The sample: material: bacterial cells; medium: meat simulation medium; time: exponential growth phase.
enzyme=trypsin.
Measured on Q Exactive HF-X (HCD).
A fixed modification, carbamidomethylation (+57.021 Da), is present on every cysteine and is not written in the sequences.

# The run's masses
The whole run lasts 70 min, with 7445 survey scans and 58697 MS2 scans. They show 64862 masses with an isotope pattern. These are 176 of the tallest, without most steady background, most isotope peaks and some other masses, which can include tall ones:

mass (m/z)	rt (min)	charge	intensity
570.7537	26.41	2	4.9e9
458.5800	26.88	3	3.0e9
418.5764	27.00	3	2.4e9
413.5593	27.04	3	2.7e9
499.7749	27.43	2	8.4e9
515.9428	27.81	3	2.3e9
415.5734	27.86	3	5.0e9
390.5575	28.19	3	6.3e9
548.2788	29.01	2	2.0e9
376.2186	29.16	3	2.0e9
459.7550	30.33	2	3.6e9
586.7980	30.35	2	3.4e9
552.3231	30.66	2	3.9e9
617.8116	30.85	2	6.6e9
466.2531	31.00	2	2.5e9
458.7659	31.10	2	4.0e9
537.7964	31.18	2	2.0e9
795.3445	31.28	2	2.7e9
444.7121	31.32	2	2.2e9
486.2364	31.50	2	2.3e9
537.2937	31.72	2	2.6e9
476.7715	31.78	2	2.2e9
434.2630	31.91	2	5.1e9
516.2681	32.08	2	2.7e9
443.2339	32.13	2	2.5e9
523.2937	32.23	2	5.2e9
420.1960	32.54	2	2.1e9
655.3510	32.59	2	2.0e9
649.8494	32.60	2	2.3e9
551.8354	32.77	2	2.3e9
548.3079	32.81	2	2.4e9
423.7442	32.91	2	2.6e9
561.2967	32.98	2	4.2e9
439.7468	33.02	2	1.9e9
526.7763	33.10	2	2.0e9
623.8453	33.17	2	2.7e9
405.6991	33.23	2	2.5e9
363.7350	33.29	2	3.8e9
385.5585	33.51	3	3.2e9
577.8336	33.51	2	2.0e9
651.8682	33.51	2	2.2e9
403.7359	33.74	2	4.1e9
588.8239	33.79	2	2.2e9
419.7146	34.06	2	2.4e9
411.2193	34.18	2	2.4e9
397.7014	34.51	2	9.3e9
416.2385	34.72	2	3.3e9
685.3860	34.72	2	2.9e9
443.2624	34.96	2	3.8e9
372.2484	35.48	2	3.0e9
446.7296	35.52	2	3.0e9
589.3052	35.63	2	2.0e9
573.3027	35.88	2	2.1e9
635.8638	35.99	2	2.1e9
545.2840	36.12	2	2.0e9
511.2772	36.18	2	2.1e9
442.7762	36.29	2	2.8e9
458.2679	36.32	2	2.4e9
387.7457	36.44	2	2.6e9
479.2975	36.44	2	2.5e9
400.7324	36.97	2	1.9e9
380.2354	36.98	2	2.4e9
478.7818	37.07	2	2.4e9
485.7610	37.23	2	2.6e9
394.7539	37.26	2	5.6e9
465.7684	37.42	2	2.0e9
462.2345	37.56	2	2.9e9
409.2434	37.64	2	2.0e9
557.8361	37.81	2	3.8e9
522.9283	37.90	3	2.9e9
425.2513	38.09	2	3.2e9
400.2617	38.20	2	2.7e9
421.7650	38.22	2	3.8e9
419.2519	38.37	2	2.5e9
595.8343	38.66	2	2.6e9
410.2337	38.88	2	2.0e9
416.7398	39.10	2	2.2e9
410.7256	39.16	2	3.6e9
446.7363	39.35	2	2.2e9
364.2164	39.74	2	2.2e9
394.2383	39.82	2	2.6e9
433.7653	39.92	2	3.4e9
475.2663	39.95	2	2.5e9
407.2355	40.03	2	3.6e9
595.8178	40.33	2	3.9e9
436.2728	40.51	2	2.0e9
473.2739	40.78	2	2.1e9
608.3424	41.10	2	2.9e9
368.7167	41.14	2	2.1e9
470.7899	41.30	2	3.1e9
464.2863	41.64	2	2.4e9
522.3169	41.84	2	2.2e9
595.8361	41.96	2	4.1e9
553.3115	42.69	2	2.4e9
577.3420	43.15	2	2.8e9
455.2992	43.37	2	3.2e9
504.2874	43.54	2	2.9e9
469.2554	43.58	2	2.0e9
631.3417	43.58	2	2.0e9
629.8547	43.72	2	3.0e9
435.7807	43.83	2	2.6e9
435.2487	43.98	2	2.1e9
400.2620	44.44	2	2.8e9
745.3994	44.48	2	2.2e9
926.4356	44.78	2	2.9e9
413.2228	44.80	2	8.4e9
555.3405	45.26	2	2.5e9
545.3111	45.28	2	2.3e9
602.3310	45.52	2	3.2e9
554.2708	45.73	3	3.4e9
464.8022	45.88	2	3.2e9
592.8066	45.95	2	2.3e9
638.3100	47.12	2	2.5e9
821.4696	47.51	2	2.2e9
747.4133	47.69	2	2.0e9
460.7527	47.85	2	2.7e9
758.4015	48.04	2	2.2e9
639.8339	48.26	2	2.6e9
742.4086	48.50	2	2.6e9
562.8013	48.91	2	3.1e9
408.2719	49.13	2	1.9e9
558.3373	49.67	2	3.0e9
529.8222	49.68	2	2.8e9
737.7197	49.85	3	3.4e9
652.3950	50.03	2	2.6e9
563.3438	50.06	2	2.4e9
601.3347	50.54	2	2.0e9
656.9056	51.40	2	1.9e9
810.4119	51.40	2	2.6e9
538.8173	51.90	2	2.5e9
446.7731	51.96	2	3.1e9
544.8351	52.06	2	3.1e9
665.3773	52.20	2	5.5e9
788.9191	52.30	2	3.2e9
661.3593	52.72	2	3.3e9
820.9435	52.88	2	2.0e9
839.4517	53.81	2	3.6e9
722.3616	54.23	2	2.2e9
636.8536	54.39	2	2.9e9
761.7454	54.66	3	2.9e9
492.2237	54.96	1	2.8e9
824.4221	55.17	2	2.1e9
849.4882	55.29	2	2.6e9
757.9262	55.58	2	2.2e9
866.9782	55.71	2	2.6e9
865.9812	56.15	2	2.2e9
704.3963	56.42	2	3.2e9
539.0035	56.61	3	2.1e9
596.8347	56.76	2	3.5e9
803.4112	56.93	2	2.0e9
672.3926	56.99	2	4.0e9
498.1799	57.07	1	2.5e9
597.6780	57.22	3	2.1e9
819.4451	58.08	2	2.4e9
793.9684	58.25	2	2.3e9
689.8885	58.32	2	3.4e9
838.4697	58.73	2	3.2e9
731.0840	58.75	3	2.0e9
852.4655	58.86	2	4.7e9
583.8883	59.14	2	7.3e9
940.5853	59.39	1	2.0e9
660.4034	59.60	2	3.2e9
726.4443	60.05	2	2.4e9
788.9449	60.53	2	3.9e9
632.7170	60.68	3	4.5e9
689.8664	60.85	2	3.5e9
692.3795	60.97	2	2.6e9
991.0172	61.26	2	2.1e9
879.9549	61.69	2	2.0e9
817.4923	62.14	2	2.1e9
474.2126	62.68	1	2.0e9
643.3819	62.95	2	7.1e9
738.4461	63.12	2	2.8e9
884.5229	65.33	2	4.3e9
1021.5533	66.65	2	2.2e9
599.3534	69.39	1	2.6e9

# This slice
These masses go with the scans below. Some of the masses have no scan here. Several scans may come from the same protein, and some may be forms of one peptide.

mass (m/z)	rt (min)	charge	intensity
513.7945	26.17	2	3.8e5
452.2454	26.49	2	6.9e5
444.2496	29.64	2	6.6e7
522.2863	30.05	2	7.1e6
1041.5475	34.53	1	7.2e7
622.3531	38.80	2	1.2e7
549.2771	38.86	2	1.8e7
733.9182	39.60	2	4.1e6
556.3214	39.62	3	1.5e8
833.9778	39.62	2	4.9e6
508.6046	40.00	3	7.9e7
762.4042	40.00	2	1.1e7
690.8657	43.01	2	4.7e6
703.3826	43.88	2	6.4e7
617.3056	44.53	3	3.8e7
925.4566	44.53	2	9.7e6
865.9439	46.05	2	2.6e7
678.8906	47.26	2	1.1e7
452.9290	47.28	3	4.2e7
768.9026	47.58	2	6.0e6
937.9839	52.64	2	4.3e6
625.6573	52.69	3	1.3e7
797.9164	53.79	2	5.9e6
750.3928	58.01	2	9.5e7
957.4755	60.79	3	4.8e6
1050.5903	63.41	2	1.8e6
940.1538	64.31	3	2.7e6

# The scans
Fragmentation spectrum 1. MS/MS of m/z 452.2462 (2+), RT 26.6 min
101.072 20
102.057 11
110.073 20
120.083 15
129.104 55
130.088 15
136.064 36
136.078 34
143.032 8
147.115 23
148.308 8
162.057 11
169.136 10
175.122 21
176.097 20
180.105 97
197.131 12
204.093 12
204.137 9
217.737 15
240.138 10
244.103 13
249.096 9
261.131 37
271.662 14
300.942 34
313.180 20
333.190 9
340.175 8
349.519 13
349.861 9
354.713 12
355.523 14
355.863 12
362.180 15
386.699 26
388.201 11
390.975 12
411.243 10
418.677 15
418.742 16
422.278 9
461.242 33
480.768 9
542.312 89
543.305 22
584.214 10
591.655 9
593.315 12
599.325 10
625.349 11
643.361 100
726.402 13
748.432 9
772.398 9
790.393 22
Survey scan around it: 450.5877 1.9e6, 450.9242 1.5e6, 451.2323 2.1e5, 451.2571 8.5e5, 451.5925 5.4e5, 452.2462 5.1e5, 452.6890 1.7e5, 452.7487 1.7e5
Annotated peaks: 175.12 y1 | 542.31 y5 | 271.66 y5++ | 643.36 y6 | 790.39 y7 | 261.13 b2 | 362.18 b3 | 625.35 y6-H2O | 313.18 y6-H2O++ | 726.40 y7-CH4SO | 386.70 y7-H2O++ | 197.13 b2-CH4SO | 101.07 immonium Q
Match: IM[+15.9949]TPAQAR - 0.95
Protein: Orotidine 5'-phosphate decarboxylase (pyrF, A0A1D2LDZ6)

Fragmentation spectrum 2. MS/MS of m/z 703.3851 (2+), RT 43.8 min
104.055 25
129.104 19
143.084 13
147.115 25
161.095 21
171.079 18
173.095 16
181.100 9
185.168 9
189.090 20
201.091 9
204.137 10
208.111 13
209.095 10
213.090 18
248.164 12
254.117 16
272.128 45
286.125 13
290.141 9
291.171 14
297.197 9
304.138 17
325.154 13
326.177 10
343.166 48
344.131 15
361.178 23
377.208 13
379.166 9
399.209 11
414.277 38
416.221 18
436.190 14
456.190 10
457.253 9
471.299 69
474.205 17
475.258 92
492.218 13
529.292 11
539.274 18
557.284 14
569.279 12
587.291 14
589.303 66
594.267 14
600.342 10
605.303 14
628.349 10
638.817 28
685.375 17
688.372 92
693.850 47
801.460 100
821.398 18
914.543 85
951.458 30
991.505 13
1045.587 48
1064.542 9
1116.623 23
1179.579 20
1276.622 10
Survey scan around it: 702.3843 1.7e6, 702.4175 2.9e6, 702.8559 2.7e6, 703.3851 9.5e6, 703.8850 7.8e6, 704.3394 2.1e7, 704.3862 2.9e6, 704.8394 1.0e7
Annotated peaks: 147.12 y1 | 204.14 y2 | 291.17 y3 | 475.26 y5 | 589.30 y6 | 688.37 y7 | 801.46 y8 | 914.54 y9 | 1045.59 y10 | 1116.62 y11 | 189.09 b2 | 290.14 b3 | 361.18 b4 | 492.22 b5 | 605.30 b6 | 129.10 y1-H2O | 171.08 b2-H2O | 272.13 b3-H2O | 343.17 b4-H2O | 474.21 b5-H2O | 587.29 b6-H2O | 161.10 a2 | 173.10 int. TA | 286.13 int. TAM-H2O | 304.14 int. TAM | 104.06 immonium M
Match: TSTAMLIVNPSSGK - 0.99
Protein: Diacylglycerol kinase (CNY62_08705, A0A1D2LL47)
Likely also present: MPDISEQMVTEK [z=2] - 344.13 b3 | 377.21 y3 | 951.46 y8 | 1064.54 y9 | 1179.58 y10 | 1276.62 y11

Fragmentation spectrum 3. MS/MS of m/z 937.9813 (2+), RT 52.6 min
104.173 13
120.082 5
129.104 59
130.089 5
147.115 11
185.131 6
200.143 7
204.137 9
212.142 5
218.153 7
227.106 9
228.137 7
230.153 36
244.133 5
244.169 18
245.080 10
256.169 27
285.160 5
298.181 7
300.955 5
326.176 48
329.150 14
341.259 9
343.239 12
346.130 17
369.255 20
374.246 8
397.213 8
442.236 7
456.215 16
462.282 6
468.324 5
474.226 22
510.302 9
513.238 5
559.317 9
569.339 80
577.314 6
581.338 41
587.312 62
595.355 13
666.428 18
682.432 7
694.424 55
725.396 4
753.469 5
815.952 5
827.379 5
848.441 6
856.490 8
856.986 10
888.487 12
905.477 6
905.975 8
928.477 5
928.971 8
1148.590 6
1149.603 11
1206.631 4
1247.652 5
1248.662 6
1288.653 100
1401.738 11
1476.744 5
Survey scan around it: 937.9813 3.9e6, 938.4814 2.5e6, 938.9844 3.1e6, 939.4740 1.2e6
Annotated peaks: 147.12 y1 | 218.15 y2 | 462.28 y4 | 577.31 y5 | 1288.65 y11 | 1401.74 y12 | 815.95 y14++ | 245.08 b2 | 346.13 b3 | 474.23 b4 | 587.31 b5 | 129.10 y1-H2O | 130.09 y1-NH3 | 200.14 y2-H2O | 456.22 b4-H2O | 559.32 a5 | 928.97 prec-H2O++ | 329.15 int. NVD | 343.24 int. TKI
Match: DETKIPTNWNVDMLAK - 0.90
Protein: RNA methyltransferase (rlmBB, A0A1D2LU52)

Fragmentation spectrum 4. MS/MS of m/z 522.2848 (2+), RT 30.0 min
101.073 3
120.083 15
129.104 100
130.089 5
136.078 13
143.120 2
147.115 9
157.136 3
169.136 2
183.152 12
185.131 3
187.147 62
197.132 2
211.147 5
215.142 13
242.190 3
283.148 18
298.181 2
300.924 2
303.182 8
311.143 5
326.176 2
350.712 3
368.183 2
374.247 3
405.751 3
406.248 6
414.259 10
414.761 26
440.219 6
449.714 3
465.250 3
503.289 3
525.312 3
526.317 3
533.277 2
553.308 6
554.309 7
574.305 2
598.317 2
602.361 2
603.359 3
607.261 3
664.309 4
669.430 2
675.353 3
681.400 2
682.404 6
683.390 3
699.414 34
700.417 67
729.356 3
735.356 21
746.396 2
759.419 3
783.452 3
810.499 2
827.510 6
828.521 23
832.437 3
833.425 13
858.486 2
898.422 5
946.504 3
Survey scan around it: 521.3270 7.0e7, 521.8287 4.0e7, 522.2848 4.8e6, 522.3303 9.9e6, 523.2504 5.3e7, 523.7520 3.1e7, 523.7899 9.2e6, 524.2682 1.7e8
Annotated peaks: 303.18 y2 | 574.31 y5 | 675.35 y6 | 746.40 y7 | 833.43 y8 | 946.50 y9 | 211.15 b2 | 298.18 b3 | 465.25 y9-NH3++ | 183.15 a2 | 101.07 immonium Q
Match: PLSATVGDQR - 0.75; alternatively none of these - 0.25
Protein: Orotidine 5'-phosphate decarboxylase (pyrF, A0A1D2LDZ6), if the peptide is right

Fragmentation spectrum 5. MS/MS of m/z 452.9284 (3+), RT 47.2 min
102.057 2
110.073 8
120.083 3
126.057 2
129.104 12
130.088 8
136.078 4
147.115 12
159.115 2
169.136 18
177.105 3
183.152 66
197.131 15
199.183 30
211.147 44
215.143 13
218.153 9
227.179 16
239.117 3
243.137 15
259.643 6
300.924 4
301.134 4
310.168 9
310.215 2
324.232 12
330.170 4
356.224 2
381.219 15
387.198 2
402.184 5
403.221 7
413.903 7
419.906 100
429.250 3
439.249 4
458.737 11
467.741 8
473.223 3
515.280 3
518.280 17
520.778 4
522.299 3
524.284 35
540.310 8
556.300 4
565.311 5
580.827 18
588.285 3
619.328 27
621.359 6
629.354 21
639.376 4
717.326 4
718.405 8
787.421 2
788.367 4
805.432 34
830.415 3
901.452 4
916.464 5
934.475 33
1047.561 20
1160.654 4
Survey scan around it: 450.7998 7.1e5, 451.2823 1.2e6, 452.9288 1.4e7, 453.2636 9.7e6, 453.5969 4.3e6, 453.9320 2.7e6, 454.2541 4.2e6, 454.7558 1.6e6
Annotated peaks: 147.12 y1 | 218.15 y2 | 381.22 y3 | 518.28 y4 | 259.64 y4++ | 619.33 y5 | 310.17 y5++ | 718.41 y6 | 805.43 y7 | 403.22 y7++ | 934.48 y8 | 467.74 y8++ | 1047.56 y9 | 524.28 y9++ | 1160.65 y10 | 580.83 y10++ | 629.35 y11++ | 419.91 y11+++ | 197.13 b2 | 310.22 b3 | 639.38 b6 | 129.10 y1-H2O | 130.09 y1-NH3 | 787.42 y7-H2O | 916.46 y8-H2O | 458.74 y8-H2O++ | 515.28 y9-H2O++ | 169.14 a2 | 183.15 int. PL-CO | 199.18 int. LL-CO | 211.15 int. PL | 215.14 int. LE-CO | 227.18 int. LL | 239.12 int. TH | 243.14 int. LE | 301.13 int. HY | 324.23 int. PLL | 330.17 int. LES | 356.22 int. LLE | 402.18 int. THY | 473.22 int. THYA | 540.31 int. PLLES | 102.06 immonium E | 110.07 immonium H | 136.08 immonium Y
Match: VPLLESVTHYAK - 0.99
Protein: Orotidine 5'-phosphate decarboxylase (pyrF, A0A1D2LDZ6)

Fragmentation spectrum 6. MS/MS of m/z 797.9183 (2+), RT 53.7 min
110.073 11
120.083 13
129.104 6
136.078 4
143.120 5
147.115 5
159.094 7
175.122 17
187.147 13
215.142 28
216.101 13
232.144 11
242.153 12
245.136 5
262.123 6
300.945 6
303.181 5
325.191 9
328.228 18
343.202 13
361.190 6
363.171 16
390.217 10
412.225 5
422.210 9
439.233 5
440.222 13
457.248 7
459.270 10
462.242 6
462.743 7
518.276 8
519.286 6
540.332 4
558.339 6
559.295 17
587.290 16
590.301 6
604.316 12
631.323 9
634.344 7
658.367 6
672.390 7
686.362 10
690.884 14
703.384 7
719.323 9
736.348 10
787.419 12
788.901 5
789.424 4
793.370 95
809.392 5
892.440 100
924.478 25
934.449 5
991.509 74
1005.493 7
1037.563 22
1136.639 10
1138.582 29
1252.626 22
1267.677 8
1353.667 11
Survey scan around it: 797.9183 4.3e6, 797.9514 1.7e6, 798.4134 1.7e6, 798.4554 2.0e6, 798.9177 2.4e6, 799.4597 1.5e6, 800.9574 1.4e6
Annotated peaks: -
Match: unknown

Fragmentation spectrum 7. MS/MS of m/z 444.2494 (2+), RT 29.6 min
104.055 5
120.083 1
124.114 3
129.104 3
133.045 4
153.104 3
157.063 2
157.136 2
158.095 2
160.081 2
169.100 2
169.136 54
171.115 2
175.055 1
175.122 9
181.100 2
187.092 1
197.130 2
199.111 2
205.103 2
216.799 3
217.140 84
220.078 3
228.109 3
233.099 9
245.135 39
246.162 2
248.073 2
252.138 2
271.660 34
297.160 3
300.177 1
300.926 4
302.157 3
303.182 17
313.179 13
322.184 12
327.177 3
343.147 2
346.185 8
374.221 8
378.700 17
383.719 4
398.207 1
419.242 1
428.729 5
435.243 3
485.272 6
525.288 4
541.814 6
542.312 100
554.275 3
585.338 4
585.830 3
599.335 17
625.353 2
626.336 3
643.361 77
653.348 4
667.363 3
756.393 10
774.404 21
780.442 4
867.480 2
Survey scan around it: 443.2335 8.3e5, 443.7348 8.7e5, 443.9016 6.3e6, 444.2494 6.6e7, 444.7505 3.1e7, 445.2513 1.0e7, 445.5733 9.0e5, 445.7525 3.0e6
Relative to scan 1, this peptide measures about 15.99 Da lighter. Shared peaks include scan 1's y1, y5, y5++ and y6. Moved by the same mass: scan 1's b2 to 245.14, b3 to 346.19, y7 to 774.40.
Annotated peaks: 175.12 y1 | 246.16 y2 | 374.22 y3 | 542.31 y5 | 271.66 y5++ | 643.36 y6 | 322.18 y6++ | 774.40 y7 | 245.14 b2 | 346.19 b3 | 158.10 y1-NH3 | 525.29 y5-NH3 | 625.35 y6-H2O | 626.34 y6-NH3 | 313.18 y6-H2O++ | 756.39 y7-H2O | 378.70 y7-H2O++ | 217.14 a2 | 435.24 prec-H2O++ | 169.10 int. PA | 171.12 int. TP-CO | 181.10 int. TP-H2O | 199.11 int. TP | 205.10 int. MT-CO | 233.10 int. MT | 297.16 int. PAQ | 398.21 int. TPAQ | 104.06 immonium M
Match: IMTPAQAR - 0.98
Protein: Orotidine 5'-phosphate decarboxylase (pyrF, A0A1D2LDZ6)

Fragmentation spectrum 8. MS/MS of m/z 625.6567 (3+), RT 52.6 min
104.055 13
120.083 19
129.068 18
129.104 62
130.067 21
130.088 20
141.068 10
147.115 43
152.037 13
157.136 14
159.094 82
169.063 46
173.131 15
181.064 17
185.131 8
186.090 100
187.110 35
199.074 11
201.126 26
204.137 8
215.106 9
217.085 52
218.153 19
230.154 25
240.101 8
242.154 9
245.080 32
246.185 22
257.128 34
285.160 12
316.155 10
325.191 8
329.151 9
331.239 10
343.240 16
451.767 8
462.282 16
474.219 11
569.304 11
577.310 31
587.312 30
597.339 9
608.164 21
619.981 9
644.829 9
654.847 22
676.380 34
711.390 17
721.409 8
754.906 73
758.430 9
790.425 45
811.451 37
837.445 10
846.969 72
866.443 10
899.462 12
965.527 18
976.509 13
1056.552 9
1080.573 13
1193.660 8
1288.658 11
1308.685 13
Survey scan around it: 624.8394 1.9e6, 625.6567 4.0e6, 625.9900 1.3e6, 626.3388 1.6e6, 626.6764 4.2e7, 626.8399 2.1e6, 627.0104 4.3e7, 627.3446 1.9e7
The same neutral mass as scan 3, in a different charge state and at about the same time. Recurring here: scan 3's b2, b5, y1, y2, y4, y5 and y11.
Annotated peaks: 147.12 y1 | 218.15 y2 | 331.24 y3 | 462.28 y4 | 577.31 y5 | 676.38 y6 | 790.43 y7 | 976.51 y8 | 1288.66 y11 | 644.83 y11++ | 245.08 b2 | 587.31 b5 | 899.46 b8 | 129.10 y1-H2O | 130.09 y1-NH3 | 201.13 y2-NH3 | 569.30 b5-H2O | 217.09 a2 | 619.98 prec-NH3+++ | 329.15 int. NVD | 343.24 int. TKI | 104.06 immonium M | 159.09 immonium W
Match: DETKIPTNWNVDMLAK - 0.99
Protein: RNA methyltransferase (rlmBB, A0A1D2LU52)

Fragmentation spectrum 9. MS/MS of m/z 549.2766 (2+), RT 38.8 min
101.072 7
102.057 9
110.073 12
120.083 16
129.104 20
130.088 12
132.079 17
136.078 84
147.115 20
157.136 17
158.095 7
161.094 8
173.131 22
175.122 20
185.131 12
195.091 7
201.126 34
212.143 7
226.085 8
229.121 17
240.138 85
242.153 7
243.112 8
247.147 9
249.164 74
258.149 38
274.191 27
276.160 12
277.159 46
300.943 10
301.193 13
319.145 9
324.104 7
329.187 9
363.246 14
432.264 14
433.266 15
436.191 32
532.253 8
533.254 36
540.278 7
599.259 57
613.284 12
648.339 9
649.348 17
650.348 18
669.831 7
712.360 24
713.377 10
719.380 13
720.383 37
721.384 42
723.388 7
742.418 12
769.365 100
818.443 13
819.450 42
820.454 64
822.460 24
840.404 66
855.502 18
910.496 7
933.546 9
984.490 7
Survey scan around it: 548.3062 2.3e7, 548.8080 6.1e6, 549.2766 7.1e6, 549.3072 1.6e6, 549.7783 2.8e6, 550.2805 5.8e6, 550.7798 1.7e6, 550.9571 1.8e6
Annotated peaks: 147.12 y1 | 276.16 y2 | 436.19 y3 | 599.26 y4 | 769.37 y6 | 840.40 y7 | 258.15 b3 | 329.19 b4 | 129.10 y1-H2O | 130.09 y1-NH3 | 240.14 b3-H2O | 301.19 a4 | 242.15 int. LAG | 102.06 immonium E | 136.08 immonium Y
Match: GSLAGIYCEK - 0.99
Protein: N-acetyltransferase (CNY62_00145, A0A1D2K413)
Likely also present: YLVATDVASR [z=2] - 175.12 y1 | 277.16 b2 | 432.26 y4 | 648.34 y6 | 719.38 y7 | 818.44 y8

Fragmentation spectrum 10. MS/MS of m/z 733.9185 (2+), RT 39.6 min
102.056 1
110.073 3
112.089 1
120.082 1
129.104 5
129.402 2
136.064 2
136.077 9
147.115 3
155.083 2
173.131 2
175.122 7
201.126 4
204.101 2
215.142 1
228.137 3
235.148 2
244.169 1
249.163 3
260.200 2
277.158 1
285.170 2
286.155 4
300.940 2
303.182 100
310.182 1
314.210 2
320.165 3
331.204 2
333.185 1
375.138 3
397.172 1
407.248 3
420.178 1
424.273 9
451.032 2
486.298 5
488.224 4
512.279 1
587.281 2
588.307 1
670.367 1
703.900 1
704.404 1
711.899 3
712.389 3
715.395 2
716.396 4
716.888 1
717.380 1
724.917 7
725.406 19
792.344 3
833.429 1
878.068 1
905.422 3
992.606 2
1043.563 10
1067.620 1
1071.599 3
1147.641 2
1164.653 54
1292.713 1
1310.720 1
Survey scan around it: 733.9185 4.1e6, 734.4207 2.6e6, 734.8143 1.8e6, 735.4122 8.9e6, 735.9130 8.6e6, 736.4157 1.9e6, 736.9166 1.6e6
Annotated peaks: 175.12 y1 | 303.18 y2 | 833.43 y8 | 1043.56 y10 | 155.08 b2 | 424.27 b4 | 992.61 b10 | 1164.65 b12 | 1292.71 b13 | 285.17 y2-H2O | 286.16 y2-NH3 | 407.25 b4-NH3 | 724.92 prec-H2O++ | 725.41 prec-NH3++ | 173.13 int. LS-CO | 201.13 int. LS | 112.09 immonium R-NH3
Match: PGIRPLSATVGDQR - 0.80; alternatively none of these - 0.20
Protein: Orotidine 5'-phosphate decarboxylase (pyrF, A0A1D2LDZ6), if the peptide is right

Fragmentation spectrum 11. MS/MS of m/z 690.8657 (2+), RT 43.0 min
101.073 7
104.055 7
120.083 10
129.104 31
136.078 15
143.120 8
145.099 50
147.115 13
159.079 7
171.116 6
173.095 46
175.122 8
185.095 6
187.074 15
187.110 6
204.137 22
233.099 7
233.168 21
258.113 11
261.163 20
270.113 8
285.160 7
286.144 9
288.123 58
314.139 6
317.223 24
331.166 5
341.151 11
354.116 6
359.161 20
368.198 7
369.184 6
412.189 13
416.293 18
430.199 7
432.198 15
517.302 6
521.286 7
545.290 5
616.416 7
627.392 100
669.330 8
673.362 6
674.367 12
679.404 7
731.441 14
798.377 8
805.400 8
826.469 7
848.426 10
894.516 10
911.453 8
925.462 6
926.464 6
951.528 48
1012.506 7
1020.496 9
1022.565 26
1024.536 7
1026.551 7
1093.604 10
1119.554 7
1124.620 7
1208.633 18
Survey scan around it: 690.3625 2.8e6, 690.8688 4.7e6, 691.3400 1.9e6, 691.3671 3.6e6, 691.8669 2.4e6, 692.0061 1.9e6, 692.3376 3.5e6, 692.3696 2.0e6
Annotated peaks: 147.12 y1 | 204.14 y2 | 317.22 y3 | 416.29 y4 | 616.42 y6 | 731.44 y7 | 951.53 y9 | 1022.57 y10 | 1093.60 y11 | 1208.63 y12 | 173.10 b2 | 288.12 b3 | 359.16 b4 | 430.20 b5 | 129.10 y1-H2O | 187.11 y2-NH3 | 270.11 b3-H2O | 341.15 b4-H2O | 412.19 b5-H2O | 145.10 a2 | 331.17 a4 | 143.12 int. LG-CO | 159.08 int. AD-CO | 171.12 int. LG | 187.07 int. AD | 258.11 int. ADA | 136.08 immonium Y
Match: TADAAGYDTVVLGK - 0.99
Protein: RNA methyltransferase (rlmBB, A0A1D2LU52)

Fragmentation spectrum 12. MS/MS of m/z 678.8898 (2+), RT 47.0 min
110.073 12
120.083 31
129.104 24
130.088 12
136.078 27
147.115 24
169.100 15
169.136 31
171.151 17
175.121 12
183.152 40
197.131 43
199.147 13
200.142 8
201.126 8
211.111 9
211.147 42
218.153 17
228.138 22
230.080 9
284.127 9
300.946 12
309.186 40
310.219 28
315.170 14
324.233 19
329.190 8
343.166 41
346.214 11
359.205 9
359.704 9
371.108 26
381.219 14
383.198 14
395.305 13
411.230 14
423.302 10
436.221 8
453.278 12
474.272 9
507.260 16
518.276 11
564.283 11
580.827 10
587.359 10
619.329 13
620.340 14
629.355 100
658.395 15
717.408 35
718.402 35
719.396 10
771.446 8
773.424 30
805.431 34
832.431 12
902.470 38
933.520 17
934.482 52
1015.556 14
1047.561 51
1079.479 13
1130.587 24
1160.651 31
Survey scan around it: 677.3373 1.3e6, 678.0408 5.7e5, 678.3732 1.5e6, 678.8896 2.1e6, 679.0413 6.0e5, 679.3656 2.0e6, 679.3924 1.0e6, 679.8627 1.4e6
The same neutral mass as scan 5, at another charge and at about the same time. The peaks in common include that scan's y5, y6, y7, y8, y9, y10, y10++ and y11++.
Annotated peaks: 147.12 y1 | 218.15 y2 | 381.22 y3 | 518.28 y4 | 619.33 y5 | 718.40 y6 | 359.70 y6++ | 805.43 y7 | 934.48 y8 | 1047.56 y9 | 1160.65 y10 | 580.83 y10++ | 629.36 y11++ | 197.13 b2 | 310.22 b3 | 423.30 b4 | 129.10 y1-H2O | 130.09 y1-NH3 | 200.14 y2-H2O | 201.13 y2-NH3 | 169.14 a2 | 395.31 a4 | 324.23 int. PLL | 453.28 int. PLLE | 110.07 immonium H | 136.08 immonium Y
Match: VPLLESVTHYAK - 0.99
Protein: Orotidine 5'-phosphate decarboxylase (pyrF, A0A1D2LDZ6)
Likely also present: LNDLEDALQQAK [z=2] - 228.14 b2 | 343.17 b3 | 346.21 y3 | 474.27 y4 | 587.36 y5 | 658.40 y6 | 773.42 y7 | 902.47 y8 | 1015.56 y9 | 1130.59 y10

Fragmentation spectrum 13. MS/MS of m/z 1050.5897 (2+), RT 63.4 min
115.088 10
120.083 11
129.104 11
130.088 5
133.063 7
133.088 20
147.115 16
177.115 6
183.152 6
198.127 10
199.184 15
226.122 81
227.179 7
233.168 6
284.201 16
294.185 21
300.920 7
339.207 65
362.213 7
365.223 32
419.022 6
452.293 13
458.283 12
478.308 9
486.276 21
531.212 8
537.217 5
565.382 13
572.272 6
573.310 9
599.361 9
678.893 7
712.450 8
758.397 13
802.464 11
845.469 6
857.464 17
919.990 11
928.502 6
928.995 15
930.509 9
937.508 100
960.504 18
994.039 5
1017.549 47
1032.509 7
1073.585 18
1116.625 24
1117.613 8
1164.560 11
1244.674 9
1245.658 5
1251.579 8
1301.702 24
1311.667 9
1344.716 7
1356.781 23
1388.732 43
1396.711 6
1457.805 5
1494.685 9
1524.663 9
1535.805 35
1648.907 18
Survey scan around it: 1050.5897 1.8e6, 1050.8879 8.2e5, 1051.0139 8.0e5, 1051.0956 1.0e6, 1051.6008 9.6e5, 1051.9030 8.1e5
Annotated peaks: 147.12 y1 | 294.19 y2 | 365.22 y3 | 478.31 y4 | 802.46 y8 | 930.51 y9 | 1017.55 y10 | 1116.63 y11 | 1244.67 y12 | 1301.70 y13 | 1388.73 y14 | 1535.81 y15 | 1648.91 y16 | 937.51 y18++ | 994.04 y19++ | 227.18 b2 | 452.29 b4 | 565.38 b5 | 712.45 b6 | 129.10 y1-H2O | 130.09 y1-NH3 | 928.50 y18-H2O++ | 929.00 y18-NH3++ | 199.18 a2 | 198.13 int. PQ-CO | 226.12 int. PQ | 284.20 int. GLI | 339.21 int. LPQ | 486.28 int. PQLF | 573.31 int. PQLFS | 120.08 immonium F
Match: LLPQLFSGQVSQN[-17.0265]GGLIAFK - 0.60; alternatively LLPQLFSGQVSQ[-17.0265]NGGLIAFK - 0.10; alternatively none of these - 0.30
Localization is not certain.
Protein: Diacylglycerol kinase (CNY62_08705, A0A1D2LL47), if the peptide is right

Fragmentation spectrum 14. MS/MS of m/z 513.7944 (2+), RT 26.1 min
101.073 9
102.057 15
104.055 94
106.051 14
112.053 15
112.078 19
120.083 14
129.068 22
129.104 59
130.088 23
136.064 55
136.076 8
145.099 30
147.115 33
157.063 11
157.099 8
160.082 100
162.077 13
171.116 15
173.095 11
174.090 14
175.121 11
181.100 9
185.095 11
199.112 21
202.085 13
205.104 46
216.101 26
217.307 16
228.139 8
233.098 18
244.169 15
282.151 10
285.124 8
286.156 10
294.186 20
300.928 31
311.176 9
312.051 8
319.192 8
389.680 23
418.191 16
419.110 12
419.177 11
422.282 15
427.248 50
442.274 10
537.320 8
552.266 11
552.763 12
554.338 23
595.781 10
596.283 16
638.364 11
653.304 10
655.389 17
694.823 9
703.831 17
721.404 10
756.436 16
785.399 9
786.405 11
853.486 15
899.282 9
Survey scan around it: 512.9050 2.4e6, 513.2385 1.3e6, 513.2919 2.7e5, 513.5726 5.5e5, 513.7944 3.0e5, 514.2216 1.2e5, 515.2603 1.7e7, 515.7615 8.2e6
Annotated peaks: 147.12 y1 | 244.17 y2 | 554.34 y6 | 655.39 y7 | 756.44 y8 | 853.49 y9 | 427.25 y9++ | 173.10 b2 | 129.10 y1-H2O | 130.09 y1-NH3 | 638.36 y7-NH3 | 319.19 y7-H2O++ | 145.10 a2
Match: TAPTTPAAAPK selected as M+1 - 0.99
Protein: LysM domain-containing protein (CNY62_04205, A0A291BWQ8)

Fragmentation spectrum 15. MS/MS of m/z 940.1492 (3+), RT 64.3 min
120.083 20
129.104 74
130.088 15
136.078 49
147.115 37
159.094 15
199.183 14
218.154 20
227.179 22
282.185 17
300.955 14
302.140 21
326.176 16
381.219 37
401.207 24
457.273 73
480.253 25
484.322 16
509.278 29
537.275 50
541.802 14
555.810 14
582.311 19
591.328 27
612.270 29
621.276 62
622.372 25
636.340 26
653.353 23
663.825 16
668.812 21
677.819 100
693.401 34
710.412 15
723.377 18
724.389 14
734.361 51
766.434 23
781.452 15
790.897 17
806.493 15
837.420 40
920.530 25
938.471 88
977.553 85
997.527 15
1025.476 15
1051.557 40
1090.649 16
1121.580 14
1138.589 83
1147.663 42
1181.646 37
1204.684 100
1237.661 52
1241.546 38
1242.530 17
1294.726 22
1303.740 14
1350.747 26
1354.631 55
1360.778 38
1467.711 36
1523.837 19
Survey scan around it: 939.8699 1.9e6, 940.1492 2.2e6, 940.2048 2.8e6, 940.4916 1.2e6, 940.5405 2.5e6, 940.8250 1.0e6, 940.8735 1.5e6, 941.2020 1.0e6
Annotated peaks: 147.12 y1 | 480.25 y4 | 537.28 y5 | 636.34 y6 | 723.38 y7 | 837.42 y8 | 938.47 y9 | 1051.56 y10 | 1138.59 y11 | 1237.66 y12 | 1350.75 y13 | 1025.48 b9 | 1241.55 b11 | 621.28 b11++ | 1354.63 b12 | 677.82 b12++ | 1467.71 b13 | 734.36 b13++ | 790.90 b14++ | 129.10 y1-H2O | 130.09 y1-NH3 | 612.27 b11-H2O++ | 668.81 b12-H2O++ | 199.18 int. LI-CO | 227.18 int. LI | 120.08 immonium F
Match: TTDEVHNVESELIIVSLTNSVGGFEK selected as M+1 - 0.90
Protein: Diacylglycerol kinase (CNY62_08705, A0A1D2LL47)

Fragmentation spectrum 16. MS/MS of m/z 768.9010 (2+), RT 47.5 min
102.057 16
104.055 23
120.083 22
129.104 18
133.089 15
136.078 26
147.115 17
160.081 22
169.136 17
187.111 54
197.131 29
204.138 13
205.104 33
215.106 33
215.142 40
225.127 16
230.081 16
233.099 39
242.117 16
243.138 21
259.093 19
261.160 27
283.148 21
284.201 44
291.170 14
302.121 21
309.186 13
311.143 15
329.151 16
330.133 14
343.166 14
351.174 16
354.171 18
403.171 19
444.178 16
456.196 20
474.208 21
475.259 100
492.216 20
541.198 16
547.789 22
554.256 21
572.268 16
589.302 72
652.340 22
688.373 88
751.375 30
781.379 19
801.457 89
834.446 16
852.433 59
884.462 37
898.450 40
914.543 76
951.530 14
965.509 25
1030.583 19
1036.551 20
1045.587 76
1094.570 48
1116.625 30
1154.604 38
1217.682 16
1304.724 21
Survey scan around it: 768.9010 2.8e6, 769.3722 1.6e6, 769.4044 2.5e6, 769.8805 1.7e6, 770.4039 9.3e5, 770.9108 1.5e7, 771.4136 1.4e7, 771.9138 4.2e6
Against scan 2, the neutral mass is about 131.03 Da heavier. Recurring here: that scan's y3, y5, y6, y7, y8, y9, y10 and y11. Shifted by that mass: that scan's b4 to 492.22 (b5 here).
Annotated peaks: 147.12 y1 | 204.14 y2 | 291.17 y3 | 475.26 y5 | 589.30 y6 | 688.37 y7 | 801.46 y8 | 914.54 y9 | 1045.59 y10 | 1116.63 y11 | 1217.68 y12 | 233.10 b2 | 492.22 b5 | 129.10 y1-H2O | 187.11 y2-NH3 | 302.12 b3-H2O | 403.17 b4-H2O | 474.21 b5-H2O | 205.10 a2 | 329.15 int. PSSG | 104.06 immonium M
Match: MTSTAMLIVNPSSGK - 0.99
Protein: Diacylglycerol kinase (CNY62_08705, A0A1D2LL47)
Likely also present: ELEEALAEYEVNK [z=2] - 243.14 b2 | 261.16 y2 | 572.27 b5 | 652.34 y5 | 781.38 y6 | 965.51 y8 | 1036.55 y9

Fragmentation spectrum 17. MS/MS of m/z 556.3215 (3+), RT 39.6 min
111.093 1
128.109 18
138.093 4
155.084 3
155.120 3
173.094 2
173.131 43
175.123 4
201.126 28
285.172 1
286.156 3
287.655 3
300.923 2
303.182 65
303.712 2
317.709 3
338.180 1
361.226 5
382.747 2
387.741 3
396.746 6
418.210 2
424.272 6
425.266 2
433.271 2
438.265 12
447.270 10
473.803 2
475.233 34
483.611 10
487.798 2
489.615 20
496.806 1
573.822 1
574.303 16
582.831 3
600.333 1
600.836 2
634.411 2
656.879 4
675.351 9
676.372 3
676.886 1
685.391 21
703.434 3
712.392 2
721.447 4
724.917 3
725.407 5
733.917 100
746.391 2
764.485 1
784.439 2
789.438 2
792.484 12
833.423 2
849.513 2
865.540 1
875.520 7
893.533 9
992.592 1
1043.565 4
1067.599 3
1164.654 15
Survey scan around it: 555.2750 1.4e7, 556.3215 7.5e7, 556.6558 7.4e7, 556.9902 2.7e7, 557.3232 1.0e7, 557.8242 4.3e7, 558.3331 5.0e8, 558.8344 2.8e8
Annotated peaks: 175.12 y1 | 303.18 y2 | 418.21 y3 | 475.23 y4 | 574.30 y5 | 287.66 y5++ | 675.35 y6 | 338.18 y6++ | 746.39 y7 | 833.42 y8 | 1043.57 y10 | 600.33 y11++ | 656.88 y12++ | 685.39 y13++ | 733.92 y14++ | 489.62 y14+++ | 784.44 y15++ | 201.13 b2 | 721.45 b7 | 361.23 b7++ | 496.81 b10++ | 285.17 y2-H2O | 286.16 y2-NH3 | 724.92 y14-H2O++ | 725.41 y14-NH3++ | 703.43 b7-H2O | 487.80 b10-H2O++ | 173.13 a2 | 155.08 int. PG | 173.09 int. AT | 424.27 int. PGIR | 634.41 int. PGIRPL | 600.84 y11++ M+1
Match: VTPGIRPLSATVGDQR - 0.99
Protein: Orotidine 5'-phosphate decarboxylase (pyrF, A0A1D2LDZ6)

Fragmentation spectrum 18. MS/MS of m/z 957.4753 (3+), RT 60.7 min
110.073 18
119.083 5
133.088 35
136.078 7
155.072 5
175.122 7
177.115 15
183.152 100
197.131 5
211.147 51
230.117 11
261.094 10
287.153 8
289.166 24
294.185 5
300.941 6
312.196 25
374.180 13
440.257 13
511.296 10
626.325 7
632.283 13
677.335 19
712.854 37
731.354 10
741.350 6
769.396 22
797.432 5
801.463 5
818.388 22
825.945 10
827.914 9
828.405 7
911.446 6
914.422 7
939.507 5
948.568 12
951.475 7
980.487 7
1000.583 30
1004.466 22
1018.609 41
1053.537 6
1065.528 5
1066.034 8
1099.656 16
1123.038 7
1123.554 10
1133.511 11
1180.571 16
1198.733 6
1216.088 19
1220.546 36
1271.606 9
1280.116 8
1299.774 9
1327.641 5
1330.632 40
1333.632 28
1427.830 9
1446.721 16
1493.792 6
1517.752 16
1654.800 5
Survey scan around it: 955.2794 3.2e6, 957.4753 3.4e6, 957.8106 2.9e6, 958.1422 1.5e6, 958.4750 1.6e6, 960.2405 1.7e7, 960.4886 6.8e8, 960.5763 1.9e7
Annotated peaks: 175.12 y1 | 289.17 y2 | 632.28 y5 | 731.35 y6 | 818.39 y7 | 1004.47 y8 | 1133.51 y9 | 1220.55 y10 | 1333.63 y11 | 1446.72 y12 | 1517.75 y13 | 1654.80 y14 | 827.91 y14++ | 980.49 y17++ | 1065.53 y19++ | 1123.04 y20++ | 1180.57 y21++ | 1216.09 y22++ | 1280.12 y23++ | 1330.63 y24++ | 211.15 b2 | 312.20 b3 | 440.26 b4 | 511.30 b5 | 626.33 b6 | 741.35 b7 | 1053.54 b11 | 677.34 b13++ | 712.85 b14++ | 769.40 b15++ | 825.95 b16++ | 1271.61 y23-NH3++ | 294.19 b3-H2O | 183.15 a2 | 951.48 prec-H2O+++ | 230.12 int. TQ | 110.07 immonium H | 136.08 immonium Y | 1066.03 y19++ M+1
Match: PITQADDAVAAYHAILSEWSVNNDNR - 0.99
Protein: Orotidine 5'-phosphate decarboxylase (pyrF, A0A1D2LDZ6)

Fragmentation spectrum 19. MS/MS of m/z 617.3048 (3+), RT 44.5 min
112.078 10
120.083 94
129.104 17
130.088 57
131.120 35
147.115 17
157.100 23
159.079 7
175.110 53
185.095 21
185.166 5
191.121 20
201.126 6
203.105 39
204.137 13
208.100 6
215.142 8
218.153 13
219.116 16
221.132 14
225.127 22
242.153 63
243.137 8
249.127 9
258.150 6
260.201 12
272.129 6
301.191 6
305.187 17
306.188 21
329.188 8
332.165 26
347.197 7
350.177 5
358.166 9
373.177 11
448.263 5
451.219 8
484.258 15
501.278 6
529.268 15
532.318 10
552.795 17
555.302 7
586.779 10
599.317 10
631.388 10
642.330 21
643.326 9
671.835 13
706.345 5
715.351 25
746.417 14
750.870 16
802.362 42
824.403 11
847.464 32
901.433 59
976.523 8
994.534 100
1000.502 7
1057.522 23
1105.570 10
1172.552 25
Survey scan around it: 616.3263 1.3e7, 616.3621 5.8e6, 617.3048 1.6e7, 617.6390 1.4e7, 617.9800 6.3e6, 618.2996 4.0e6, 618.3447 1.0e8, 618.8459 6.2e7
Annotated peaks: 147.12 y1 | 218.15 y2 | 347.20 y3 | 484.26 y4 | 555.30 y5 | 642.33 y6 | 802.36 y7 | 901.43 y8 | 451.22 y8++ | 1000.50 y9 | 1057.52 y10 | 529.27 y10++ | 1172.55 y11 | 586.78 y11++ | 643.33 y12++ | 671.84 y13++ | 715.35 y14++ | 750.87 y15++ | 824.40 y16++ | 203.11 b2 | 350.18 b3 | 129.10 y1-H2O | 130.09 y1-NH3 | 201.13 y2-NH3 | 329.19 y3-H2O | 706.35 y14-H2O++ | 185.10 b2-H2O | 332.17 b3-H2O | 175.11 a2 | 157.10 int. GV | 159.08 int. AS | 191.12 int. FA-CO | 219.12 int. FA | 221.13 int. TF-CO | 249.13 int. TF | 258.15 int. SGL | 272.13 int. DGV | 373.18 int. SGLD | 120.08 immonium F
Match: TTFASGLDGVVCSAHEAK - 0.99
Protein: Orotidine 5'-phosphate decarboxylase (pyrF, A0A1D2LDZ6)

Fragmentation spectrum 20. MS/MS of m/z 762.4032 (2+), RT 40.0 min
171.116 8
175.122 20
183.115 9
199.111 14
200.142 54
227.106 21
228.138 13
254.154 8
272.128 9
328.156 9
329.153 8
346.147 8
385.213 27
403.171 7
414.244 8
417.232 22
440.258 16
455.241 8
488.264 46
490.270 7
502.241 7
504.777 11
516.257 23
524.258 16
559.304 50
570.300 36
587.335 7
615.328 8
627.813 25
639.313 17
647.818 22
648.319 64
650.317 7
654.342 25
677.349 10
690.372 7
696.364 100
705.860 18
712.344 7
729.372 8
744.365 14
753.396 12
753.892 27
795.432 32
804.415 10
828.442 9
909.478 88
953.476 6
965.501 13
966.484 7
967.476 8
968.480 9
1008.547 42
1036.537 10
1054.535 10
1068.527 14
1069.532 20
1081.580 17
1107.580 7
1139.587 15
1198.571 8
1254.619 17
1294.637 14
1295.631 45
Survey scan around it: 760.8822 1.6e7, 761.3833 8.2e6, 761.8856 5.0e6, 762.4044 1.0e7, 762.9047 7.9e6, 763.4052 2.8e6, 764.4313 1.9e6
Annotated peaks: 175.12 y1 | 488.26 y5 | 559.30 y6 | 696.36 y7 | 795.43 y8 | 909.48 y9 | 455.24 y9++ | 1008.55 y10 | 504.78 y10++ | 1139.59 y11 | 570.30 y11++ | 1254.62 y12 | 627.81 y12++ | 677.35 y13++ | 705.86 y14++ | 171.12 b2 | 385.21 b4 | 516.26 b5 | 615.33 b6 | 729.37 b7 | 828.44 b8 | 965.50 b9 | 1036.54 b10 | 1107.58 b11 | 712.34 b7-NH3 | 587.34 a6 | 753.40 prec-H2O++ | 753.89 prec-NH3++ | 272.13 int. GVD | 346.15 int. VDM | 403.17 int. GVDM
Match: LGVDMVNVHAAGGQR - 0.99
Protein: Orotidine 5'-phosphate decarboxylase (pyrF, A0A1D2LDZ6)

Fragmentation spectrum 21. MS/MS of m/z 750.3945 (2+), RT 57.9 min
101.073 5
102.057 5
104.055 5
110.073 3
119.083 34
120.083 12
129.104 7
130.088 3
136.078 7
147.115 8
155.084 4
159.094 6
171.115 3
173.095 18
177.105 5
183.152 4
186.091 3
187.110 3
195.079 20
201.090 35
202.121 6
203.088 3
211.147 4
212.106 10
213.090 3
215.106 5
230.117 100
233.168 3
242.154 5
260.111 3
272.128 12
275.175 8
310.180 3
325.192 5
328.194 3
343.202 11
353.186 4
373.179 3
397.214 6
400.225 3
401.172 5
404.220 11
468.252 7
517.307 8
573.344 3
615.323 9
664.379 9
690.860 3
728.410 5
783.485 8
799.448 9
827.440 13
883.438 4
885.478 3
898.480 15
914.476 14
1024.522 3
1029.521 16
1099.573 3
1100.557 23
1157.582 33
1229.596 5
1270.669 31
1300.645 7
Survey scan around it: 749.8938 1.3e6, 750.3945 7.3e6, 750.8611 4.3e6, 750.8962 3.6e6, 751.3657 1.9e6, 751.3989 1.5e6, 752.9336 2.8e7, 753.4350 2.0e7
Annotated peaks: 147.12 y1 | 275.18 y3 | 404.22 y4 | 517.31 y5 | 664.38 y6 | 827.44 y7 | 898.48 y8 | 1029.52 y9 | 1100.56 y10 | 1157.58 y11 | 1270.67 y12 | 230.12 b2 | 343.20 b3 | 400.23 b4 | 129.10 y1-H2O | 130.09 y1-NH3 | 690.86 y13-H2O++ | 212.11 b2-H2O | 213.09 b2-NH3 | 325.19 b3-H2O | 202.12 a2 | 171.12 int. LG | 203.09 int. AM | 242.15 int. QL | 260.11 int. GAM | 101.07 immonium Q | 102.06 immonium E | 104.06 immonium M | 120.08 immonium F | 136.08 immonium Y
Match: TQLGAMAYFIEGAK - 0.99
Protein: Diacylglycerol kinase (CNY62_08705, A0A1D2LL47)

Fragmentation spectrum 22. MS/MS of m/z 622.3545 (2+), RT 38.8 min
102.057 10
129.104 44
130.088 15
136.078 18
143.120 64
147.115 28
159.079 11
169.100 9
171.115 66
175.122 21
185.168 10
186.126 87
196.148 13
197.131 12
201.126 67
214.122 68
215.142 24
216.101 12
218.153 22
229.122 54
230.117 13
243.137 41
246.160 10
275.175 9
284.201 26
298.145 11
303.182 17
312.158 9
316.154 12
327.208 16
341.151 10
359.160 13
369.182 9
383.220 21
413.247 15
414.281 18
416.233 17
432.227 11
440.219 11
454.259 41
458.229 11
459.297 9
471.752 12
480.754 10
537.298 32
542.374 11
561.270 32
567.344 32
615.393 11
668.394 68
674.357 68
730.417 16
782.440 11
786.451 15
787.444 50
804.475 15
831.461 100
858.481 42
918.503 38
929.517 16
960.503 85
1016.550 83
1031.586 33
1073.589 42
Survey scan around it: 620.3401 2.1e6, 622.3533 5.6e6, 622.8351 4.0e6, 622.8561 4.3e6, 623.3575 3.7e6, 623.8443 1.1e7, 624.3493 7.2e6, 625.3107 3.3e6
Annotated peaks: 175.12 y1 | 246.16 y2 | 383.22 y3 | 454.26 y4 | 567.34 y5 | 668.39 y6 | 831.46 y7 | 416.23 y7++ | 960.50 y8 | 480.75 y8++ | 1073.59 y9 | 537.30 y9++ | 171.12 b2 | 284.20 b3 | 413.25 b4 | 471.75 y8-H2O++ | 143.12 a2 | 102.06 immonium E | 136.08 immonium Y
Match: AVIEYTIAHAR - 0.99
Protein: N-acetyltransferase (CNY62_00145, A0A1D2K413)
Likely also present: VESAAILEEQR [z=2] - 229.12 b2 | 303.18 y2 | 316.15 b3 | 432.23 y3 | 458.23 b5 | 561.27 y4 | 674.36 y5 | 787.44 y6 | 858.48 y7 | 929.52 y8 | 1016.55 y9

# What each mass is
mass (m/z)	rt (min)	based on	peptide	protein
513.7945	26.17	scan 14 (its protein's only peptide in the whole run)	TAPTTPAAAPK selected as M+1	LysM domain-containing protein (A0A291BWQ8) (rests on one peptide)
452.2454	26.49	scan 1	IM[+15.9949]TPAQAR	pyrF
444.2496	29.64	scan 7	IMTPAQAR	pyrF
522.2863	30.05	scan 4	PLSATVGDQR (uncertain)	pyrF, if the peptide is right
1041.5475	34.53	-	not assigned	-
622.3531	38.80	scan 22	AVIEYTIAHAR	N-acetyltransferase (A0A1D2K413)
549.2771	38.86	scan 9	GSLAGIYCEK	N-acetyltransferase (A0A1D2K413)
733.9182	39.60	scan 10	PGIRPLSATVGDQR (uncertain)	pyrF, if the peptide is right
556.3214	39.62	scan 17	VTPGIRPLSATVGDQR	pyrF
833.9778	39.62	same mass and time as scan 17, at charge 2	VTPGIRPLSATVGDQR	pyrF
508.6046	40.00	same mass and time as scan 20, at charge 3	LGVDMVNVHAAGGQR	pyrF
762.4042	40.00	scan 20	LGVDMVNVHAAGGQR	pyrF
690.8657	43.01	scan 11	TADAAGYDTVVLGK	rlmBB
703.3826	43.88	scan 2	TSTAMLIVNPSSGK	Diacylglycerol kinase (A0A1D2LL47)
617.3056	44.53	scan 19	TTFASGLDGVVCSAHEAK	pyrF
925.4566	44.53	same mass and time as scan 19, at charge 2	TTFASGLDGVVCSAHEAK	pyrF
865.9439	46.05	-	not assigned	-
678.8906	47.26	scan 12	VPLLESVTHYAK	pyrF
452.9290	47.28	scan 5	VPLLESVTHYAK	pyrF
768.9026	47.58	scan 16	MTSTAMLIVNPSSGK	Diacylglycerol kinase (A0A1D2LL47)
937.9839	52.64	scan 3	DETKIPTNWNVDMLAK	rlmBB
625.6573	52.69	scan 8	DETKIPTNWNVDMLAK	rlmBB
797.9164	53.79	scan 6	not assigned	-
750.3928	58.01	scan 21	TQLGAMAYFIEGAK	Diacylglycerol kinase (A0A1D2LL47)
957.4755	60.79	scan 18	PITQADDAVAAYHAILSEWSVNNDNR	pyrF
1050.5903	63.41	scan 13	LLPQLFSGQVSQN[-17.0265]GGLIAFK (uncertain)	Diacylglycerol kinase (A0A1D2LL47), if the peptide is right
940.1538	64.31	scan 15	TTDEVHNVESELIIVSLTNSVGGFEK selected as M+1	Diacylglycerol kinase (A0A1D2LL47)

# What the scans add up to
- Scans 1, 5, 7, 12, 17, 18, 19 and 20: 6 peptides of Orotidine 5'-phosphate decarboxylase (pyrF, A0A1D2LDZ6). These scans cover residues 78-92, 135-164, 177-192, 194-201 and 213-238 of its 238 residues. Scans 4 and 10 may belong here too.
- Scans 2, 15, 16 and 21: 4 peptides of Diacylglycerol kinase (CNY62_08705, A0A1D2LL47). These scans cover residues 1-15, 155-168 and 182-207 of its 298 residues. Scan 13 may belong here too.
- Scans 3, 8 and 11: 2 peptides of RNA methyltransferase (rlmBB, A0A1D2LU52). These scans cover residues 55-70 and 127-140 of its 260 residues.
- Scans 9 and 22: 2 peptides of N-acetyltransferase (CNY62_00145, A0A1D2K413). These scans cover residues 83-92 and 102-112 of its 166 residues.